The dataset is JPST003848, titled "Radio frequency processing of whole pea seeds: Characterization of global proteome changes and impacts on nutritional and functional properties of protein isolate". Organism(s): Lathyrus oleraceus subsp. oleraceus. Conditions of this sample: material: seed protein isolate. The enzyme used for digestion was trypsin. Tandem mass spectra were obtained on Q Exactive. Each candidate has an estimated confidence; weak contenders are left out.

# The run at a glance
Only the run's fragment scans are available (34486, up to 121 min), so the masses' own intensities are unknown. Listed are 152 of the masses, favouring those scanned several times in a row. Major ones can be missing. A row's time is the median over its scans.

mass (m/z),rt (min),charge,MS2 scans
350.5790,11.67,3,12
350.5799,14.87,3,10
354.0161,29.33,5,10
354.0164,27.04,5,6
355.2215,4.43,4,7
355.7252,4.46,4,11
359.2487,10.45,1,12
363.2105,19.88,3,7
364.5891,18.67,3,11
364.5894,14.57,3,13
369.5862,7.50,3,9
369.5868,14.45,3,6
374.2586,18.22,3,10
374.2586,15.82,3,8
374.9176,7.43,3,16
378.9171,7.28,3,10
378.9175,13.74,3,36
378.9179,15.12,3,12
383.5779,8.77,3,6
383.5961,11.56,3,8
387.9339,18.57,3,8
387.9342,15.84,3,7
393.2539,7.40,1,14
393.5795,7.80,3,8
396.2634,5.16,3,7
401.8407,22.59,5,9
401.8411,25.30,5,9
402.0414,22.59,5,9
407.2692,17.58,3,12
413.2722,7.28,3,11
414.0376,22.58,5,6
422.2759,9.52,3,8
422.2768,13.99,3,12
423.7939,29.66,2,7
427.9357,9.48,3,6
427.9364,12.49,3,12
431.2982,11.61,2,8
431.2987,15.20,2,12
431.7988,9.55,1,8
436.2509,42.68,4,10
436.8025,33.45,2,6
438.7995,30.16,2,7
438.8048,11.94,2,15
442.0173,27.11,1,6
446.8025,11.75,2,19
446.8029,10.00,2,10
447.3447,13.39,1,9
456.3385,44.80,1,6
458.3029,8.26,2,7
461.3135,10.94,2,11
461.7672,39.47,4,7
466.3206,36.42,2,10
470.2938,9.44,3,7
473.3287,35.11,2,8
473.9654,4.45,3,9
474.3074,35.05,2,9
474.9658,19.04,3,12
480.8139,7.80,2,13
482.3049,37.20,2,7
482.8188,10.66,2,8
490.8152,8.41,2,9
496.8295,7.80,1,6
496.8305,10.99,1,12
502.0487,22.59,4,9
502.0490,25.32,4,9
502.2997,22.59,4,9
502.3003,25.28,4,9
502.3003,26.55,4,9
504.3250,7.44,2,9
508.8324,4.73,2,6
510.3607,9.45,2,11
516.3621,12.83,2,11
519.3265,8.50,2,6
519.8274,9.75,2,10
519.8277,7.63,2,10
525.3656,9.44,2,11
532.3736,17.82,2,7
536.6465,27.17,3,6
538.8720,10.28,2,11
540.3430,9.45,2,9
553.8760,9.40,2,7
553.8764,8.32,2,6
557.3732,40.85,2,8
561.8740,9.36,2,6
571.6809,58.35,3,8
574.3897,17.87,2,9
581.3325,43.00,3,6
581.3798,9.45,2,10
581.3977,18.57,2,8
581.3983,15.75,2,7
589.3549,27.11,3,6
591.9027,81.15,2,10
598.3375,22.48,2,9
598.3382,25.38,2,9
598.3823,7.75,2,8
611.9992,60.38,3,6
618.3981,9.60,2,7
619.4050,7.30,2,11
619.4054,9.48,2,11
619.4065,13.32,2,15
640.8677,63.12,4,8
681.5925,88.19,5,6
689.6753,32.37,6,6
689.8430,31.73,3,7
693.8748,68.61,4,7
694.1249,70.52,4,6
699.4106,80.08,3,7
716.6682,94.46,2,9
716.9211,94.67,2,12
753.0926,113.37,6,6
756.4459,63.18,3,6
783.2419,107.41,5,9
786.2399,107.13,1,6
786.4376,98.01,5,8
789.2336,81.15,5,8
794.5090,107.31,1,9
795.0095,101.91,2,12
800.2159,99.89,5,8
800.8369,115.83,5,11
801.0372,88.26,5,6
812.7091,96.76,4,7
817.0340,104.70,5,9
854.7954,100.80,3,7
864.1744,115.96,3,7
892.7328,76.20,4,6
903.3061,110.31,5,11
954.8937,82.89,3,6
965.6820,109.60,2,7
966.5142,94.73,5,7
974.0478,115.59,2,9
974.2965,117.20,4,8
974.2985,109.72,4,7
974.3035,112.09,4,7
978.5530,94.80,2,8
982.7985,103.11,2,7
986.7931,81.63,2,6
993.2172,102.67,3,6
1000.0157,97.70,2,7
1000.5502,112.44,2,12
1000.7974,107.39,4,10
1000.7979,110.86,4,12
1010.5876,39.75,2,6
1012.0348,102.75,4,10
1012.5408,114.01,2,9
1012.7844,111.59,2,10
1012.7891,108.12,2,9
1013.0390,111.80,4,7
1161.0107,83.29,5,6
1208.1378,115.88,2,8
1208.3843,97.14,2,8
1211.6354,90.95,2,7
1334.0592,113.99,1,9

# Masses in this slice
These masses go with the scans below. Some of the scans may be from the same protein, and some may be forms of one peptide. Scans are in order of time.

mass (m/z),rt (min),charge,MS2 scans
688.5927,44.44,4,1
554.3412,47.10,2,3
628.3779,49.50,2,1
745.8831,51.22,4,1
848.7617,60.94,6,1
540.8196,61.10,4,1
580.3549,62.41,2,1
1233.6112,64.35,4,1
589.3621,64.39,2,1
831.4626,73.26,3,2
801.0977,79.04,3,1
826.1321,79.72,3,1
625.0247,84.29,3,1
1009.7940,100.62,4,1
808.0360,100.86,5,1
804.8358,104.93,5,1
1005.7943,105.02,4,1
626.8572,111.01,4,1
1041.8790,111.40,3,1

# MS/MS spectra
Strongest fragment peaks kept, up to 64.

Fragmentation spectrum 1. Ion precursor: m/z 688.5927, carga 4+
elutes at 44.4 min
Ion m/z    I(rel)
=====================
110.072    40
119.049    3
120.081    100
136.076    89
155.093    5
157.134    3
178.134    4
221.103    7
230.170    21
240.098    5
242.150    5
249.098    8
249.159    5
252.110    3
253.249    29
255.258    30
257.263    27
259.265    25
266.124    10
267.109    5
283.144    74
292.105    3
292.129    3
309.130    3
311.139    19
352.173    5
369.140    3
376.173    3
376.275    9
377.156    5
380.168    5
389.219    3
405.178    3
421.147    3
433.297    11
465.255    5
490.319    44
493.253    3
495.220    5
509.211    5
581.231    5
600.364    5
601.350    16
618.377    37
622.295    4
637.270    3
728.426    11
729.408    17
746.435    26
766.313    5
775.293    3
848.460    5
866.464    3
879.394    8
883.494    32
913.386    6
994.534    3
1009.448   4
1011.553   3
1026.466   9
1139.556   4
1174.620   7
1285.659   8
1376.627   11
Peptide: FYLAGNHEQEFLQYQHQQGGK[TMT6plex], 90%
From: Legumin A (LEGA, P02857)
Fragment assignments: {"y1 +K[TMT6plex]": 376.275, "y2 +G": 433.297, "y3 +G": 490.319, "y4 +Q": 618.377, "y5 +Q": 746.435, "y6 +H": 883.494, "y7 +Q": 1011.553, "y8 +Y": 1174.620, "b2 +FY": 311.139, "y4-H2O": 600.364, "y4-NH3": 601.350, "y5-NH3": 729.408, "y6-NH3": 866.464, "y7-NH3": 994.534, "y9-NH3": 1285.659, "a2": 283.144, "int. LQ": 242.150, "int. HE-H2O": 249.098, "int. NH": 252.110, "int. QH": 266.124, "int. HE": 267.109, "int. QY": 292.129, "int. GNH": 309.130, "int. AGNH": 380.168, "int. FLQ": 389.219, "int. QEF": 405.178, "int. NHEQ": 509.211, "H immonium": 110.072, "F immonium": 120.081, "Y immonium": 136.076, "tag ion": 230.170}

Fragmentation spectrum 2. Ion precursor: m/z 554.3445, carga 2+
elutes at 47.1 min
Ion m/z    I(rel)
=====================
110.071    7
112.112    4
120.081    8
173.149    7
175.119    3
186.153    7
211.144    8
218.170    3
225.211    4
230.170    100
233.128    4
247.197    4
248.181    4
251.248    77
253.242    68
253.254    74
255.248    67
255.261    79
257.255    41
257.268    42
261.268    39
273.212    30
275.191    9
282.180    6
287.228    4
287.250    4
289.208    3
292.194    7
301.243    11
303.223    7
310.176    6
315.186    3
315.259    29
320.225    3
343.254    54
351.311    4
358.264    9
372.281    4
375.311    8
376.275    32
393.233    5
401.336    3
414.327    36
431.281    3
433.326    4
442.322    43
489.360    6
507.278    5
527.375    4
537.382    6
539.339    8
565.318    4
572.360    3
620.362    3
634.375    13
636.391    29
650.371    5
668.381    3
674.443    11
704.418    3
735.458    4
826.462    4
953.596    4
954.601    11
Peptide: no peptide assigned

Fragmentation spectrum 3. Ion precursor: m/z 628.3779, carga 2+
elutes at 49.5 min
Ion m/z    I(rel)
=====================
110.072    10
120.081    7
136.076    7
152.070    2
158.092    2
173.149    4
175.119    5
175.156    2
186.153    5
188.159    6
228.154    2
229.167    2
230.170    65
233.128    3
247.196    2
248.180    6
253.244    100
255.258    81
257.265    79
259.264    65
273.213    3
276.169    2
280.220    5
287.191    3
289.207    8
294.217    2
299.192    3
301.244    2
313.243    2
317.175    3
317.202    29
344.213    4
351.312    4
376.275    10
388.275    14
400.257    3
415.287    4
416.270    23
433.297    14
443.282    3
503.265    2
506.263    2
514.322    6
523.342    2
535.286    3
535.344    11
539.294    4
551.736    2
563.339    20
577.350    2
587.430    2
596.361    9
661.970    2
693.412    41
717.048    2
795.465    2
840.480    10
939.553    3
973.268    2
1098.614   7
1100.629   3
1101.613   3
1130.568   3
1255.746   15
Peptide: [TMT6plex]-SVFPYGK[TMT6plex], 99%
From: 50S ribosomal protein L34 (KIW84_073078, A0A9D4ZYG5)
Fragment assignments: {"y1 +K[TMT6plex]": 376.275, "y2 +G": 433.297, "y3 +Y": 596.361, "y4 +P": 693.412, "y5 +F": 840.480, "y6 +V": 939.553, "b1 +[TMT6plex]-S": 317.202, "b2 +V": 416.270, "b3 +F": 563.339, "y2-H2O": 415.287, "a1": 289.207, "a2": 388.275, "a3": 535.344, "precursor": 1255.746, "F immonium": 120.081, "Y immonium": 136.076, "tag ion": 230.170}

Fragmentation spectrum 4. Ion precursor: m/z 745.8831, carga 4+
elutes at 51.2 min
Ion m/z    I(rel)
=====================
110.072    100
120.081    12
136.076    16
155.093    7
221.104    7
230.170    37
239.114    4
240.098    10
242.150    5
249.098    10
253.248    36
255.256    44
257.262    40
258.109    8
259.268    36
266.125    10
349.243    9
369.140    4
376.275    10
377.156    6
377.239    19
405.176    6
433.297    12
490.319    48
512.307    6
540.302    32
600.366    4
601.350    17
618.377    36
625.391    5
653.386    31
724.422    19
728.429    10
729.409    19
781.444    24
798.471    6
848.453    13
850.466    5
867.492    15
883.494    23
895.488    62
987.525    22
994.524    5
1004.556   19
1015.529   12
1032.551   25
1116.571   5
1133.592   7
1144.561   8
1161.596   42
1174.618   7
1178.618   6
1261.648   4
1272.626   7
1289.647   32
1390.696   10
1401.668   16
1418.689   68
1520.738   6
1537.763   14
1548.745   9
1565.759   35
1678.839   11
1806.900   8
Against scan 1, the neutral mass is about 229.16 Da heavier. The peaks in common include that scan's y1, y2, y3, y4, y6 and y8. Shifted by that mass: that scan's b2 to 540.302.
Peptide: [TMT6plex]-FYLAGNHEQEFLQYQHQQGGK[TMT6plex], 99%
From: Legumin A (LEGA, P02857)
Fragment assignments: {"y1 +K[TMT6plex]": 376.275, "y2 +G": 433.297, "y3 +G": 490.319, "y4 +Q": 618.377, "y6 +HQ": 883.494, "y8 +YQ": 1174.618, "b1 +[TMT6plex]-F": 377.239, "b2 +Y": 540.302, "b3 +L": 653.386, "b4 +A": 724.422, "b5 +G": 781.444, "b6 +N": 895.488, "b7 +H": 1032.551, "b8 +E": 1161.596, "b9 +Q": 1289.647, "b10 +E": 1418.689, "b11 +F": 1565.759, "b12 +L": 1678.839, "b13 +Q": 1806.900, "y4-H2O": 600.366, "y4-NH3": 601.350, "y5-NH3": 729.409, "y7-NH3": 994.524, "b7-NH3": 1015.529, "b8-NH3": 1144.561, "b9-NH3": 1272.626, "b10-NH3": 1401.668, "a1": 349.243, "a2": 512.307, "a3": 625.391, "a6": 867.492, "a7": 1004.556, "a8": 1133.592, "a9": 1261.648, "a10": 1390.696, "a11": 1537.763, "int. EQ-H2O": 240.098, "int. LQ": 242.150, "int. EQ": 258.109, "int. QH": 266.125, "int. QEF": 405.176, "H immonium": 110.072, "F immonium": 120.081, "Y immonium": 136.076, "tag ion": 230.170}

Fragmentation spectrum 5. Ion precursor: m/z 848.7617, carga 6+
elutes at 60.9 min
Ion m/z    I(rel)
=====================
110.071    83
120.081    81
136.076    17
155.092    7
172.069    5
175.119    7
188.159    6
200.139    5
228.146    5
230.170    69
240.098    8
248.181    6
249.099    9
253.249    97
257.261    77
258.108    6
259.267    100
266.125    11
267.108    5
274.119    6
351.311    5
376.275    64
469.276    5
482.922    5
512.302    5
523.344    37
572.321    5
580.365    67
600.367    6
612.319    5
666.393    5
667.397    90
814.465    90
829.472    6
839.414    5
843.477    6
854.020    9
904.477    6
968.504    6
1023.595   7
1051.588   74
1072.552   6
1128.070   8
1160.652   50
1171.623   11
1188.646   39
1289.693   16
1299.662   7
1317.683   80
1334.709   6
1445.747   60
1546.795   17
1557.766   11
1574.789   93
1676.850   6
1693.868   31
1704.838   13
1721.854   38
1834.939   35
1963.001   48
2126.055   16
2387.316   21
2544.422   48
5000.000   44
Peptide: [TMT6plex]-RFYLAGNHEQEFLQYQHQQGGK[TMT6plex]QEQENEGNNIFSGFK[TMT6plex], 90%
From: Legumin A (LEGA, P02857)
Fragment assignments: {"y1 +K[TMT6plex]": 376.275, "y2 +F": 523.344, "y3 +G": 580.365, "y4 +S": 667.397, "y5 +F": 814.465, "b6++": 469.276, "b7 +N": 1051.588, "b8 +H": 1188.646, "b9 +E": 1317.683, "b10 +Q": 1445.747, "b11 +E": 1574.789, "b12 +F": 1721.854, "b13 +L": 1834.939, "b13+++": 612.319, "b14 +Q": 1963.001, "b15 +Y": 2126.055, "b8-NH3": 1171.623, "b11-NH3": 1557.766, "b12-NH3": 1704.838, "a7": 1023.595, "a8": 1160.652, "a9": 1289.693, "a11": 1546.795, "a12": 1693.868, "int. EQ-H2O": 240.098, "int. HE-H2O": 249.099, "int. EQ": 258.108, "int. QH": 266.125, "int. HE": 267.108, "int. QGGK[TMT6plex]": 600.367, "H immonium": 110.071, "F immonium": 120.081, "Y immonium": 136.076, "tag ion": 230.170}

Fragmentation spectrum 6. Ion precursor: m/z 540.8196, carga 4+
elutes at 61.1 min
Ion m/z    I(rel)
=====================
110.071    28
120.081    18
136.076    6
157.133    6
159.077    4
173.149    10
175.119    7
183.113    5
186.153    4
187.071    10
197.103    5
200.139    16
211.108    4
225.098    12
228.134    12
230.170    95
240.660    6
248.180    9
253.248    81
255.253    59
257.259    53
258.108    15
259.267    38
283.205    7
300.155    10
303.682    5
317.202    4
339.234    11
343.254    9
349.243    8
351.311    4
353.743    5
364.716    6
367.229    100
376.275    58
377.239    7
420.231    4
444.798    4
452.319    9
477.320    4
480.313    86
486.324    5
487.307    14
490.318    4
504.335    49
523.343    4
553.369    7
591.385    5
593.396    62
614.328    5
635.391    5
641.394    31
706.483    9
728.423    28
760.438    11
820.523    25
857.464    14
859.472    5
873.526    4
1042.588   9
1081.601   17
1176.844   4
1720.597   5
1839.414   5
Peptide: [TMT6plex]-HILLNIADALESHQK[TMT6plex], 99%
From: Delta-1-pyrroline-5-carboxylate synthase (KIW84_053650, A0A9D4WVI4)
Fragment assignments: {"y1 +K[TMT6plex]": 376.275, "y2 +Q": 504.335, "y3 +H": 641.394, "y4 +S": 728.423, "y4++": 364.716, "y5 +E": 857.464, "y9++": 614.328, "b1 +[TMT6plex]-H": 367.229, "b2 +I": 480.313, "b2++": 240.660, "b3 +L": 593.396, "b4 +L": 706.483, "b4++": 353.743, "b5 +N": 820.523, "b12++": 760.438, "y2-H2O": 486.324, "y2-NH3": 487.307, "y5-H2O++": 420.231, "a1": 339.234, "a2": 452.319, "int. AD-CO": 159.077, "int. AD": 187.071, "int. SH-CO": 197.103, "int. LN-CO": 200.139, "int. SH": 225.098, "int. LN": 228.134, "int. ADA": 258.108, "int. IAD": 300.155, "H immonium": 110.071, "tag ion": 230.170}

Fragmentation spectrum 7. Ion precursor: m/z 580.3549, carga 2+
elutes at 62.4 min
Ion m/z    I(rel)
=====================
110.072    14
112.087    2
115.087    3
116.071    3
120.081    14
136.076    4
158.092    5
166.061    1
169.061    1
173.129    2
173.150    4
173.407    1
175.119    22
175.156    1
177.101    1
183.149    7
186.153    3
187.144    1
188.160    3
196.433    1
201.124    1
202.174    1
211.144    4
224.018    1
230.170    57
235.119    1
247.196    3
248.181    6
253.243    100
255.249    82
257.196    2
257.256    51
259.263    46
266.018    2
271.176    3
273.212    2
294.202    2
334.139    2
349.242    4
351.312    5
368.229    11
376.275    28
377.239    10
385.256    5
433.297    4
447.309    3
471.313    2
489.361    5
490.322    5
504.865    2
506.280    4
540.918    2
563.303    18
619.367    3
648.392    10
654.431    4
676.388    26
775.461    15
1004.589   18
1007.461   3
Peptide: [TMT6plex]-FEGLVPLR, 99%
From: Eukaryotic translation initiation factor 2A (KIW84_073117, A0A9D4VMS5)
Fragment assignments: {"y1 +R": 175.119, "y3 +PL": 385.256, "y6 +GLV": 654.431, "b1 +[TMT6plex]-F": 377.239, "b2 +E": 506.280, "b3 +G": 563.303, "b4 +L": 676.388, "b5 +V": 775.461, "y1-NH3": 158.092, "y2-NH3": 271.176, "y3-NH3": 368.229, "a1": 349.242, "a4": 648.392, "R-NH3 immonium": 112.087, "F immonium": 120.081, "tag ion": 230.170}

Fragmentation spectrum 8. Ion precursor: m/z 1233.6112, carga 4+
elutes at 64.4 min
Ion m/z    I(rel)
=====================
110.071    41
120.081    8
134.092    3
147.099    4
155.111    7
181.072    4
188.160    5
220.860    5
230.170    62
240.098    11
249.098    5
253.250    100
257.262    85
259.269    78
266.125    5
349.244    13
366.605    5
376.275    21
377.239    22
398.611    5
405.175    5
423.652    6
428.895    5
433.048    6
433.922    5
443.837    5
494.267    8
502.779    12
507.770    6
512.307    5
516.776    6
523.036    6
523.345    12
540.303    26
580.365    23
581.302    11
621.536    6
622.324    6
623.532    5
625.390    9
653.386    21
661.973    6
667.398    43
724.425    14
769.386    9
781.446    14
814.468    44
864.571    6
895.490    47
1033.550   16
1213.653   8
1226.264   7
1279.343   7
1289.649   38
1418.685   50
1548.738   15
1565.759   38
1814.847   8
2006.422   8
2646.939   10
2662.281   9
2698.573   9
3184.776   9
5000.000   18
Relative to scan 5, this peptide measures about 156.11 Da lighter. The peaks in common include scan 5's y1, y2, y3, y4 and y5. Shifted by that mass: that scan's b7 to 895.490 (b6 here), b10 to 1289.649 (b9 here), b11 to 1418.685 (b10 here), b12 to 1565.759 (b11 here).
Peptide: [TMT6plex]-FYLAGNHEQEFLQYQHQQGGK[TMT6plex]QEQENEGNNIFSGFK[TMT6plex], 90%
From: Legumin A (LEGA, P02857)
Fragment assignments: {"y1 +K[TMT6plex]": 376.275, "y2 +F": 523.345, "y3 +G": 580.365, "y4 +S": 667.398, "y5 +F": 814.468, "b1 +[TMT6plex]-F": 377.239, "b2 +Y": 540.303, "b3 +L": 653.386, "b4 +A": 724.425, "b5 +G": 781.446, "b6 +N": 895.490, "b7++ +H": 516.776, "b8++ +E": 581.302, "b9 +Q": 1289.649, "b10 +E": 1418.685, "b11 +F": 1565.759, "b7-H2O++": 507.770, "b11-NH3": 1548.738, "a1": 349.244, "a2": 512.307, "a3": 625.390, "int. QH": 266.125, "int. QEF": 405.175, "H immonium": 110.071, "F immonium": 120.081, "tag ion": 230.170}

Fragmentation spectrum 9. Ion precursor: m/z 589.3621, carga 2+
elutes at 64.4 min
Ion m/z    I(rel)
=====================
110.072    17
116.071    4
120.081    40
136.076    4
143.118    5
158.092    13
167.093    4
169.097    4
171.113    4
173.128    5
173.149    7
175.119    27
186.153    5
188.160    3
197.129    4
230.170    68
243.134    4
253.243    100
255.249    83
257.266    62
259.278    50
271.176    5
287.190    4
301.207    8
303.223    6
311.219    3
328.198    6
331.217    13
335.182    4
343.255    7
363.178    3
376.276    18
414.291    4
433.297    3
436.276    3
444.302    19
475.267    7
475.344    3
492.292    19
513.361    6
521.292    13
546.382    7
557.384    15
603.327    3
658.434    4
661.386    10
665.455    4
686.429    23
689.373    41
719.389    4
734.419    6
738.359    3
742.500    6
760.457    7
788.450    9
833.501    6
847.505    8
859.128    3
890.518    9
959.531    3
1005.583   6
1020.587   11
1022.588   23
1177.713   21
Peptide: [TMT6plex]-TLLEFGLR, 99%
From: Nicotinate phosphoribosyltransferase (KIW84_042641, A0A9D4XFS7)
Fragment assignments: {"y1 +R": 175.119, "y4 +FGL": 492.292, "y6 +LE": 734.419, "y7 +L": 847.505, "b1 +[TMT6plex]-T": 331.217, "b2 +L": 444.302, "b3 +L": 557.384, "b4 +E": 686.429, "b5 +F": 833.501, "b6 +G": 890.518, "y1-NH3": 158.092, "y2-NH3": 271.176, "y3-NH3": 328.198, "y4-NH3": 475.267, "y5-H2O": 603.327, "a1": 303.223, "a4": 658.434, "precursor": 1177.713, "F immonium": 120.081, "tag ion": 230.170}

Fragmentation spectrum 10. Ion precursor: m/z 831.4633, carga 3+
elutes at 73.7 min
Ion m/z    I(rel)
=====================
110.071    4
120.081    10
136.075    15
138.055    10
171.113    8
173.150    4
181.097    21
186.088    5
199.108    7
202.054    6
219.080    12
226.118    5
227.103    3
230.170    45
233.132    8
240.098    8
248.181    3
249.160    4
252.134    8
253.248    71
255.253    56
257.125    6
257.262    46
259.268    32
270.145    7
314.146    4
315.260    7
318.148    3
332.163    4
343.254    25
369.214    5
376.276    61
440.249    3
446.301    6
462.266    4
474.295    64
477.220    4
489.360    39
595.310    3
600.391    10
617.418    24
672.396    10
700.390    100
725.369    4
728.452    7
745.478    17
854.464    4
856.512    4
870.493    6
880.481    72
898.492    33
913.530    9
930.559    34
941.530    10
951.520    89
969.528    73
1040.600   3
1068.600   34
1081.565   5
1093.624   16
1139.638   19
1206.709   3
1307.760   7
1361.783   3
Peptide: [TMT6plex]-LMPEPTAVAM[Oxidation]LYGQQQLK[TMT6plex], 99%
From: Heat shock 70 kDa protein 8 (KIW84_065475, A0A9D5A9T4)
Fragment assignments: {"y1 +K[TMT6plex]": 376.276, "y2 +L": 489.360, "y3 +Q": 617.418, "y4 +Q": 745.478, "y6 +GQ": 930.559, "y7 +Y": 1093.624, "y8 +L": 1206.709, "b1 +[TMT6plex]-L": 343.254, "b2 +M": 474.295, "b4 +PE": 700.390, "b6 +PT": 898.492, "b7 +A": 969.528, "b8 +V": 1068.600, "b9 +A": 1139.638, "y3-NH3": 600.391, "y4-NH3": 728.452, "y5-NH3": 856.512, "y6-NH3": 913.530, "b6-H2O": 880.481, "b7-H2O": 951.520, "a1": 315.260, "a2": 446.301, "a4": 672.396, "a6": 870.493, "a7": 941.530, "a8": 1040.600, "int. AV": 171.113, "int. PT-H2O": 181.097, "int. GQ": 186.088, "int. PT": 199.108, "int. AM[Oxidation]": 219.080, "int. PE": 227.103, "int. PTA-H2O": 252.134, "int. QQ": 257.125, "int. PTA": 270.145, "int. GQQ": 314.146, "int. VAM[Oxidation]": 318.148, "int. AM[Oxidation]L": 332.163, "int. PTAV": 369.214, "int. PTAVA": 440.249, "int. PEPTAV": 595.310, "Y immonium": 136.075, "tag ion": 230.170}

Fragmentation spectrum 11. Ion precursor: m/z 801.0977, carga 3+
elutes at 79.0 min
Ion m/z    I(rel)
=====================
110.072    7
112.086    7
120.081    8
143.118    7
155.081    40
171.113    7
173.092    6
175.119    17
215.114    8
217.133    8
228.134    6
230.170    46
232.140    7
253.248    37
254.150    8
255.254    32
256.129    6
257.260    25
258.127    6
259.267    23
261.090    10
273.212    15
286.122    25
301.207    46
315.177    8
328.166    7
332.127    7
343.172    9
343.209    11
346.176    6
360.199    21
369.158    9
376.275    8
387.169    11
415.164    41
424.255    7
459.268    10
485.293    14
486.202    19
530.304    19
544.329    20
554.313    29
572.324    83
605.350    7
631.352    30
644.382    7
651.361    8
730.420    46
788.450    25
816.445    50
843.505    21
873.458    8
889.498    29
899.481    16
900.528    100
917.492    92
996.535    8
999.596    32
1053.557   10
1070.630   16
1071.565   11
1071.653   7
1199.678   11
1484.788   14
Peptide: [TMT6plex]-APSSPFTPGMEAVGIVTAVGAGR, 99%
From: Probable quinone oxidoreductase (KIW84_076259, A0A9D4VXP2)
Fragment assignments: {"y1 +R": 175.119, "y2 +G": 232.140, "y4 +GA": 360.199, "y5 +V": 459.268, "y6 +A": 530.304, "y7 +T": 631.352, "y8 +V": 730.420, "y9 +I": 843.505, "y10 +G": 900.528, "y11 +V": 999.596, "y12 +A": 1070.630, "y13 +E": 1199.678, "y16 +PGM": 1484.788, "b1 +[TMT6plex]-A": 301.207, "b3 +PS": 485.293, "b4 +S": 572.324, "b6 +PF": 816.445, "b7 +T": 917.492, "b9 +PG": 1071.565, "y2-NH3": 215.114, "y4-NH3": 343.172, "b4-H2O": 554.313, "b5-H2O": 651.361, "b7-H2O": 899.481, "b8-H2O": 996.535, "b9-H2O": 1053.557, "a1": 273.212, "a4": 544.329, "a6": 788.450, "a7": 889.498, "int. AV-CO": 143.118, "int. PG": 155.081, "int. AV": 171.113, "int. TA": 173.092, "int. AVG": 228.134, "int. TPG": 256.129, "int. ME": 261.090, "int. PGM": 286.122, "int. PFT-H2O": 328.166, "int. MEA": 332.127, "int. PFT": 346.176, "int. TPGM": 387.169, "int. PGME": 415.164, "int. PGMEA": 486.202, "R-NH3 immonium": 112.086, "F immonium": 120.081, "tag ion": 230.170}

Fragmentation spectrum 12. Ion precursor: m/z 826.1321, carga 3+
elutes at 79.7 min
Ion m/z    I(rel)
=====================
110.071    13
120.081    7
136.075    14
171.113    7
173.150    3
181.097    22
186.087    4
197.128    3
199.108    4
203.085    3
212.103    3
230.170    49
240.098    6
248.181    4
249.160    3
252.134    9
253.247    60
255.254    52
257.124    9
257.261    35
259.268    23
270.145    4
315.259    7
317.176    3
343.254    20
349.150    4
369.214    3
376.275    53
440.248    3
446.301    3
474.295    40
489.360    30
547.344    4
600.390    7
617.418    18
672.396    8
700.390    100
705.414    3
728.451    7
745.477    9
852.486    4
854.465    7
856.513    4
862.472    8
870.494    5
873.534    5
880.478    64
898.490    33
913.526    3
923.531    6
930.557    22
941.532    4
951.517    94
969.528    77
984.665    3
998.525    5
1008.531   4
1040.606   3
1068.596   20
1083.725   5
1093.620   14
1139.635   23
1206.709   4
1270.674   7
Against scan 10, this peptide measures about 15.99 Da lighter. Recurring here: that scan's b9, y1, y2, y3, y4, y6, y7 and y8.
Peptide: [TMT6plex]-LMPEPTAVAMLYGQQQLK[TMT6plex], 99%
From: Heat shock 70 kDa protein 8 (KIW84_065475, A0A9D5A9T4)
Fragment assignments: {"y1 +K[TMT6plex]": 376.275, "y2 +L": 489.360, "y3 +Q": 617.418, "y4 +Q": 745.477, "y5 +Q": 873.534, "y6 +G": 930.557, "y7 +Y": 1093.620, "y8 +L": 1206.709, "b1 +[TMT6plex]-L": 343.254, "b2 +M": 474.295, "b4 +PE": 700.390, "b6 +PT": 898.490, "b7 +A": 969.528, "b8 +V": 1068.596, "b9 +A": 1139.635, "b10 +M": 1270.674, "y3-NH3": 600.390, "y4-NH3": 728.451, "y5-NH3": 856.513, "y6-NH3": 913.526, "b6-H2O": 880.478, "b7-H2O": 951.517, "a1": 315.259, "a2": 446.301, "a4": 672.396, "a6": 870.494, "a7": 941.532, "a8": 1040.606, "int. AV": 171.113, "int. PT-H2O": 181.097, "int. GQ": 186.087, "int. PT": 199.108, "int. AM": 203.085, "int. PTA-H2O": 252.134, "int. QQ": 257.124, "int. PTA": 270.145, "int. YGQ": 349.150, "int. PTAV": 369.214, "int. PTAVA": 440.248, "Y immonium": 136.075, "tag ion": 230.170}

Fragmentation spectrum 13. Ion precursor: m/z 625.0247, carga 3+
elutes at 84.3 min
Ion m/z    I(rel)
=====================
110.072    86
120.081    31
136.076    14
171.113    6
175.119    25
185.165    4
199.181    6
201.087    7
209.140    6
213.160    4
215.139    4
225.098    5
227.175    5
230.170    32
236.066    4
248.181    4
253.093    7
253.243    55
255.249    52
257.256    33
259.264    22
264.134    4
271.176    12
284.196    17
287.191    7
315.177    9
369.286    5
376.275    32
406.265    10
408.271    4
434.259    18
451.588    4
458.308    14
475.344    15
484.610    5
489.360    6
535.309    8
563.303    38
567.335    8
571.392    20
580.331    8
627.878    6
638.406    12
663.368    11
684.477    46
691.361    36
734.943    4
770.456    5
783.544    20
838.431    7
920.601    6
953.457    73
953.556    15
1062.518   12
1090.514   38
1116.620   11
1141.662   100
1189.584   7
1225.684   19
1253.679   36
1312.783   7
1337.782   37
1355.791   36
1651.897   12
Peptide: [TMT6plex]-GFEQFDHVLLGLLR, 99%
From: Transportin-1 (KIW84_066257, A0A9D4WHM3)
Fragment assignments: {"y1 +R": 175.119, "y4 +GLL": 458.308, "y5 +L": 571.392, "y6 +L": 684.477, "y7 +V": 783.544, "y8 +H": 920.601, "b1 +[TMT6plex]-G": 287.191, "b2 +F": 434.259, "b3 +E": 563.303, "b4 +Q": 691.361, "b5 +F": 838.431, "b6 +D": 953.457, "b7 +H": 1090.514, "b8 +V": 1189.584, "y2-NH3": 271.176, "a2": 406.265, "a3": 535.309, "a4": 663.368, "a7": 1062.518, "int. LG": 171.113, "int. VL-CO": 185.165, "int. LL-CO": 199.181, "int. VL": 213.160, "int. DH-CO": 225.098, "int. LL": 227.175, "int. DH": 253.093, "int. LLG": 284.196, "H immonium": 110.072, "F immonium": 120.081, "tag ion": 230.170}

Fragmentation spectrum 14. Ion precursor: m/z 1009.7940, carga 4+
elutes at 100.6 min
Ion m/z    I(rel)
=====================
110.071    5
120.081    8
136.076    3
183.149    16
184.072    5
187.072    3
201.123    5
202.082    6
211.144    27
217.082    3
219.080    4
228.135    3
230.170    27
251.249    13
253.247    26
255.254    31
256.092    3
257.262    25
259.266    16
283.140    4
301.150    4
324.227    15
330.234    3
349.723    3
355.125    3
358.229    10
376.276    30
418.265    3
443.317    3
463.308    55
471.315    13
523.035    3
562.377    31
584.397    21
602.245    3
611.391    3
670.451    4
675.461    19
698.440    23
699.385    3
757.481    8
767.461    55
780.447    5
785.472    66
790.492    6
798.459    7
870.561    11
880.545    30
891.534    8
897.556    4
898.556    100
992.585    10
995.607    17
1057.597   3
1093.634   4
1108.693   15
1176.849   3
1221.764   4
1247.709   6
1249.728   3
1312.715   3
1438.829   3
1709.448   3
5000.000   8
Peptide: [TMT6plex]-GALLNSLPLLVNSLTSSDEGADSAAVAM[Oxidation]TTTDLVSK[TMT6plex], 90%
From: glutamate N-acetyltransferase (KIW84_061833, A0A9D4W3I3)
Fragment assignments: {"y1 +K[TMT6plex]": 376.276, "y2 +S": 463.308, "y3 +V": 562.377, "y4 +L": 675.461, "y5 +D": 790.492, "y6 +T": 891.534, "y7 +T": 992.585, "y8 +T": 1093.634, "b2 +[TMT6plex]-GA": 358.229, "b3 +L": 471.315, "b4 +L": 584.397, "b5 +N": 698.440, "b6 +S": 785.472, "b7 +L": 898.556, "b8 +P": 995.607, "b9 +L": 1108.693, "y10-CH4SO": 1247.709, "b6-H2O": 767.461, "b7-H2O": 880.545, "a2": 330.234, "a3": 443.317, "a6": 757.481, "a7": 870.561, "int. LP-CO": 183.149, "int. NS-H2O": 184.072, "int. EG": 187.072, "int. SL": 201.123, "int. NS": 202.082, "int. LP": 211.144, "int. TD": 217.082, "int. AM[Oxidation]": 219.080, "int. LN": 228.135, "int. VNS-H2O": 283.140, "int. VNS": 301.150, "int. LPL": 324.227, "tag ion": 230.170}

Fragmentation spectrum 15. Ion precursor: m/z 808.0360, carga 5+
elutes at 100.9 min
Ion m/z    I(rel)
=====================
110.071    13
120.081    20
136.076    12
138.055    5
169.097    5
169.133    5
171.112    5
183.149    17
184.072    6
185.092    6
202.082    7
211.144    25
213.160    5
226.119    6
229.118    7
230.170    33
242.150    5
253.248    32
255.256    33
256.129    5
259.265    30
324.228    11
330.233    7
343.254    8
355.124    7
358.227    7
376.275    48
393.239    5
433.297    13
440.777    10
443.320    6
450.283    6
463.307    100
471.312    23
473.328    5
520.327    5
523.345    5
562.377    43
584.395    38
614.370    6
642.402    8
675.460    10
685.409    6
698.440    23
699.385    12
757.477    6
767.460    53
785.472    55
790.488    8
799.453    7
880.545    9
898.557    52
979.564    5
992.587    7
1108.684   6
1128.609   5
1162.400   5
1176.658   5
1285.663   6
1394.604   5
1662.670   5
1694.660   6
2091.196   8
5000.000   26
Same neutral mass as scan 14, at another charge and at about the same time. Recurring here: that scan's b7, b9, y1, y2, y3, y4, y5 and y7.
Peptide: [TMT6plex]-GALLNSLPLLVNSLTSSDEGADSAAVAM[Oxidation]TTTDLVSK[TMT6plex], 90%
From: glutamate N-acetyltransferase (KIW84_061833, A0A9D4W3I3)
Fragment assignments: {"y1 +K[TMT6plex]": 376.275, "y2 +S": 463.307, "y3 +V": 562.377, "y4 +L": 675.460, "y5 +D": 790.488, "y7 +TT": 992.587, "b2 +[TMT6plex]-GA": 358.227, "b3 +L": 471.312, "b4 +L": 584.395, "b5 +N": 698.440, "b6 +S": 785.472, "b7 +L": 898.557, "b9 +PL": 1108.684, "b6-H2O": 767.460, "b7-H2O": 880.545, "a2": 330.233, "a3": 443.320, "a6": 757.477, "int. AV": 171.112, "int. LP-CO": 183.149, "int. NS-H2O": 184.072, "int. NS": 202.082, "int. LP": 211.144, "int. LV": 213.160, "int. DL": 229.118, "int. AAV": 242.150, "int. LPL": 324.228, "tag ion": 230.170}

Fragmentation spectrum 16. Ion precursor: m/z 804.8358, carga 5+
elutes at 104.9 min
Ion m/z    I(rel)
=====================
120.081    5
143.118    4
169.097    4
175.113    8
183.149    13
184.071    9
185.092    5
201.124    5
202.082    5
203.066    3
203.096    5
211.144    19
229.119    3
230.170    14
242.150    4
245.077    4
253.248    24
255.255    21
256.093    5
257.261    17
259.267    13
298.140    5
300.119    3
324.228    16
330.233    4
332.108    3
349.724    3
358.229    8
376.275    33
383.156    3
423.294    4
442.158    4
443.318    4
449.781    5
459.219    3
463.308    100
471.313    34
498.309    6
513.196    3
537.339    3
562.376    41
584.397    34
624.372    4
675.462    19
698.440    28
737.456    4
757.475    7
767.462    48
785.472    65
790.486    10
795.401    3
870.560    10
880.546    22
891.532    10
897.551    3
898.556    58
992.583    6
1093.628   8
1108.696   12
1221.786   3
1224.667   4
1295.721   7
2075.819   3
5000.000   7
Relative to scan 15, this peptide measures about 16.00 Da lighter. Recurring here: scan 15's b7, b9, y1, y2, y3, y4, y5 and y7.
Peptide: [TMT6plex]-GALLNSLPLLVNSLTSSDEGADSAAVAMTTTDLVSK[TMT6plex], 99%
From: glutamate N-acetyltransferase (KIW84_061833, A0A9D4W3I3)
Fragment assignments: {"y1 +K[TMT6plex]": 376.275, "y2 +S": 463.308, "y3 +V": 562.376, "y4 +L": 675.462, "y5 +D": 790.486, "y6 +T": 891.532, "y7 +T": 992.583, "y8 +T": 1093.628, "y9 +M": 1224.667, "b2 +[TMT6plex]-GA": 358.229, "b3 +L": 471.313, "b4 +L": 584.397, "b5 +N": 698.440, "b6 +S": 785.472, "b7 +L": 898.556, "b9 +PL": 1108.696, "b10 +L": 1221.786, "b6-H2O": 767.462, "b7-H2O": 880.546, "a2": 330.233, "a3": 443.318, "a6": 757.475, "a7": 870.560, "int. LP-CO": 183.149, "int. NS-H2O": 184.071, "int. SL": 201.124, "int. NS": 202.082, "int. SD": 203.066, "int. LP": 211.144, "int. DL": 229.119, "int. AAV": 242.150, "int. DE": 245.077, "int. LPL": 324.228, "int. SDE": 332.108, "int. PLLV": 423.294, "int. PLLVN": 537.339, "int. PLLVNS": 624.372, "tag ion": 230.170}

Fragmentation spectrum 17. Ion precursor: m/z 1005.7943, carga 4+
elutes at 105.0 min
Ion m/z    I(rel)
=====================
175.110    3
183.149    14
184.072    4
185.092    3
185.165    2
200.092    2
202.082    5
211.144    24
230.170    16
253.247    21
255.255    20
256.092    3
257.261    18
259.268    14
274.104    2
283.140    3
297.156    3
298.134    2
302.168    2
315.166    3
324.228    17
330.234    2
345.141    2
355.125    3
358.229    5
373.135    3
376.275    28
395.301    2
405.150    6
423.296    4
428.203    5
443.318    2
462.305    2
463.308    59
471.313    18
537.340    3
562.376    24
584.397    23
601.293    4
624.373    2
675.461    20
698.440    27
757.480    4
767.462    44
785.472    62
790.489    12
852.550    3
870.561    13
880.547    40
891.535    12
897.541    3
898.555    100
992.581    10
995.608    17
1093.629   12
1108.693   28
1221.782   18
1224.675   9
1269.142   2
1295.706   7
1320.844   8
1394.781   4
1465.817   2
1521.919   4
Same neutral mass as scan 16, in a different charge state and at about the same time. Shared peaks include scan 16's y2, y3, y4, y5, y6, y7, y8 and y9.
Peptide: [TMT6plex]-GALLNSLPLLVNSLTSSDEGADSAAVAMTTTDLVSK[TMT6plex], 99%
From: glutamate N-acetyltransferase (KIW84_061833, A0A9D4W3I3)
Fragment assignments: {"y1 +K[TMT6plex]": 376.275, "y2 +S": 463.308, "y3 +V": 562.376, "y4 +L": 675.461, "y5 +D": 790.489, "y6 +T": 891.535, "y7 +T": 992.581, "y8 +T": 1093.629, "y9 +M": 1224.675, "y10 +A": 1295.706, "y11 +V": 1394.781, "y12 +A": 1465.817, "b2 +[TMT6plex]-GA": 358.229, "b3 +L": 471.313, "b4 +L": 584.397, "b5 +N": 698.440, "b6 +S": 785.472, "b7 +L": 898.555, "b8 +P": 995.608, "b9 +L": 1108.693, "b10 +L": 1221.782, "b11 +V": 1320.844, "b13 +NS": 1521.919, "b6-H2O": 767.462, "b7-H2O": 880.547, "a2": 330.234, "a3": 443.318, "a6": 757.480, "a7": 870.561, "int. LP-CO": 183.149, "int. NS-H2O": 184.072, "int. NS": 202.082, "int. LP": 211.144, "int. ADS-H2O": 256.092, "int. ADS": 274.104, "int. LNS-H2O": 297.156, "int. SLT": 302.168, "int. LNS": 315.166, "int. LPL": 324.228, "int. ADSA": 345.141, "int. DEGA": 373.135, "int. PLLV": 423.296, "int. PLLVN": 537.340, "int. PLLVNS": 624.373, "tag ion": 230.170}

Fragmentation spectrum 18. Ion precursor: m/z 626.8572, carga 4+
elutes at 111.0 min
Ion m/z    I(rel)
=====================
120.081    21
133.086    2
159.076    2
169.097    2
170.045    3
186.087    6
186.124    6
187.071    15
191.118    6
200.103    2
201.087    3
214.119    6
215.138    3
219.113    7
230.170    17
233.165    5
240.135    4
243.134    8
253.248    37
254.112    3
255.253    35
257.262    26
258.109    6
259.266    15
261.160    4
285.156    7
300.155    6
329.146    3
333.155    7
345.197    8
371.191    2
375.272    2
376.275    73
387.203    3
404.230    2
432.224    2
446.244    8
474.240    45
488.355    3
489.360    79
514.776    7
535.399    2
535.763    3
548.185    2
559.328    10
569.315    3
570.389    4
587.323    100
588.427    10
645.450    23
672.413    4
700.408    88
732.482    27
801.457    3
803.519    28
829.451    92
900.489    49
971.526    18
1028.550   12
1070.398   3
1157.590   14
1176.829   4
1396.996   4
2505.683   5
Peptide: [TMT6plex]-DELLEAAGELFANVASGVLK[TMT6plex], 99%
From: Probable quinone oxidoreductase (KIW84_076259, A0A9D4VXP2)
Fragment assignments: {"y1 +K[TMT6plex]": 376.275, "y2 +L": 489.360, "y3 +V": 588.427, "y4 +G": 645.450, "y5 +S": 732.482, "y6 +A": 803.519, "b1 +[TMT6plex]-D": 345.197, "b2 +E": 474.240, "b3 +L": 587.323, "b4 +L": 700.408, "b5 +E": 829.451, "b6 +A": 900.489, "b7 +A": 971.526, "b8 +G": 1028.550, "b9 +E": 1157.590, "b3-H2O": 569.315, "a2": 446.244, "a3": 559.328, "a4": 672.413, "a5": 801.457, "int. AS": 159.076, "int. AN": 186.087, "int. NV-CO": 186.124, "int. GE": 187.071, "int. FA-CO": 191.118, "int. AAG": 200.103, "int. EA": 201.087, "int. NV": 214.119, "int. EL-CO": 215.138, "int. FA": 219.113, "int. LF-CO": 233.165, "int. EL": 243.134, "int. AGE": 258.109, "int. LF": 261.160, "int. ANV": 285.156, "int. GEL": 300.155, "int. EAAG": 329.146, "int. FAN": 333.155, "int. AGEL": 371.191, "int. FANV": 432.224, "F immonium": 120.081, "tag ion": 230.170}

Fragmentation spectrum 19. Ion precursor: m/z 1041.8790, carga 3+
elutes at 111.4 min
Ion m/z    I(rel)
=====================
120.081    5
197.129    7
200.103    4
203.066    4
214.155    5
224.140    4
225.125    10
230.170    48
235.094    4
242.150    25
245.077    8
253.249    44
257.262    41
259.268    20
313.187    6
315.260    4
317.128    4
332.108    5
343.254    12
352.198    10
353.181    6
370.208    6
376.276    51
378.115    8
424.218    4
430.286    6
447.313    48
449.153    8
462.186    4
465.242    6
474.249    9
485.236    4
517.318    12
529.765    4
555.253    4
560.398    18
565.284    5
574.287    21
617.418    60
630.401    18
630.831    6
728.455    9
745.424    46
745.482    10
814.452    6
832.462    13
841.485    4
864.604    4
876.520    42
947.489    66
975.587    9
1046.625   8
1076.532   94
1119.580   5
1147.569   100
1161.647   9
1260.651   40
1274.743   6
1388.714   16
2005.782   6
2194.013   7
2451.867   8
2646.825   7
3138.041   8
Peptide: [+229.1629]-ISSLDSDEAIQLQAC[+45.9877]LDAVMQGLAK[+229.1629], 90%
From: glutamate N-acetyltransferase (KIW84_061833, A0A9D4W3I3)
Fragment assignments: {"y1 +K[+229.1629]": 376.276, "y2 +A": 447.313, "y3 +L": 560.398, "y4 +G": 617.418, "y5 +Q": 745.482, "y6 +M": 876.520, "y7 +V": 975.587, "y8 +A": 1046.625, "y9 +D": 1161.647, "y10 +L": 1274.743, "b1 +[+229.1629]-I": 343.254, "b2 +S": 430.286, "b3 +S": 517.318, "b4 +L": 630.401, "b5 +D": 745.424, "b6 +S": 832.462, "b7 +D": 947.489, "b8 +E": 1076.532, "b9 +A": 1147.569, "b10 +I": 1260.651, "b11 +Q": 1388.714, "y5-NH3": 728.455, "b6-H2O": 814.452, "a1": 315.260, "a9": 1119.580, "int. QA": 200.103, "int. DS": 203.066, "int. IQ-CO": 214.155, "int. IQ": 242.150, "int. DE": 245.077, "int. AIQ": 313.187, "int. MQG": 317.128, "int. SDE": 332.108, "int. QLQ": 370.208, "int. C[+45.9877]LD": 378.115, "int. AC[+45.9877]LD": 449.153, "int. LQAC[+45.9877]": 462.186, "tag ion": 230.170}

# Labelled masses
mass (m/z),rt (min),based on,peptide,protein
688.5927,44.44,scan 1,FYLAGNHEQEFLQYQHQQGGK[TMT6plex],LEGA
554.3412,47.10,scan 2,not assigned,-
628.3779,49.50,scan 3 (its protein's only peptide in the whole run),[TMT6plex]-SVFPYGK[TMT6plex],50S ribosomal protein L34 (A0A9D4ZYG5) (rests on one peptide)
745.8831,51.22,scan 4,[TMT6plex]-FYLAGNHEQEFLQYQHQQGGK[TMT6plex],LEGA
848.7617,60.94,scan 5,[TMT6plex]-RFYLAGNHEQEFLQYQHQQGGK[TMT6plex]QEQENEGNNIFSGFK[TMT6plex],LEGA
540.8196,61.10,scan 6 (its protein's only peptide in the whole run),[TMT6plex]-HILLNIADALESHQK[TMT6plex],Delta-1-pyrroline-5-carboxylate synthase (A0A9D4WVI4) (rests on one peptide)
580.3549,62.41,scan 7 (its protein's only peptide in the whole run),[TMT6plex]-FEGLVPLR,Eukaryotic translation initiation factor 2A (A0A9D4VMS5) (rests on one peptide)
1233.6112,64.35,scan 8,[TMT6plex]-FYLAGNHEQEFLQYQHQQGGK[TMT6plex]QEQENEGNNIFSGFK[TMT6plex],LEGA
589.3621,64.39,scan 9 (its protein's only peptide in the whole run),[TMT6plex]-TLLEFGLR,Nicotinate phosphoribosyltransferase (A0A9D4XFS7) (rests on one peptide)
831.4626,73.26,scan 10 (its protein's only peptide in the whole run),[TMT6plex]-LMPEPTAVAM[Oxidation]LYGQQQLK[TMT6plex],Heat shock 70 kDa protein 8 (A0A9D5A9T4) (rests on one peptide)
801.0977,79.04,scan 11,[TMT6plex]-APSSPFTPGMEAVGIVTAVGAGR,Probable quinone oxidoreductase (A0A9D4VXP2)
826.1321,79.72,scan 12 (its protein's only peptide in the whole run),[TMT6plex]-LMPEPTAVAMLYGQQQLK[TMT6plex],Heat shock 70 kDa protein 8 (A0A9D5A9T4) (rests on one peptide)
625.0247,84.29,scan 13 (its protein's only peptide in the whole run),[TMT6plex]-GFEQFDHVLLGLLR,Transportin-1 (A0A9D4WHM3) (rests on one peptide)
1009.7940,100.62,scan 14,[TMT6plex]-GALLNSLPLLVNSLTSSDEGADSAAVAM[Oxidation]TTTDLVSK[TMT6plex],glutamate N-acetyltransferase (A0A9D4W3I3)
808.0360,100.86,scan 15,[TMT6plex]-GALLNSLPLLVNSLTSSDEGADSAAVAM[Oxidation]TTTDLVSK[TMT6plex],glutamate N-acetyltransferase (A0A9D4W3I3)
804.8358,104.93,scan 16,[TMT6plex]-GALLNSLPLLVNSLTSSDEGADSAAVAMTTTDLVSK[TMT6plex],glutamate N-acetyltransferase (A0A9D4W3I3)
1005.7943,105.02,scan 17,[TMT6plex]-GALLNSLPLLVNSLTSSDEGADSAAVAMTTTDLVSK[TMT6plex],glutamate N-acetyltransferase (A0A9D4W3I3)
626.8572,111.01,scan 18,[TMT6plex]-DELLEAAGELFANVASGVLK[TMT6plex],Probable quinone oxidoreductase (A0A9D4VXP2)
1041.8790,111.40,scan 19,[+229.1629]-ISSLDSDEAIQLQAC[+45.9877]LDAVMQGLAK[+229.1629],glutamate N-acetyltransferase (A0A9D4W3I3)

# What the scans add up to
- Scans 1, 4, 5 and 8: 3 peptides of Legumin A (LEGA, P02857). These scans cover residues 180-216 of its 517 residues.
- Scans 11 and 18: 2 peptides of Probable quinone oxidoreductase (KIW84_076259, A0A9D4VXP2). These scans cover residues 104-126 and 323-342 of its 374 residues.
- Scans 14, 15, 16, 17 and 19: 2 peptides of glutamate N-acetyltransferase (KIW84_061833, A0A9D4W3I3). These scans cover residues 216-251 and 338-362 of its 501 residues.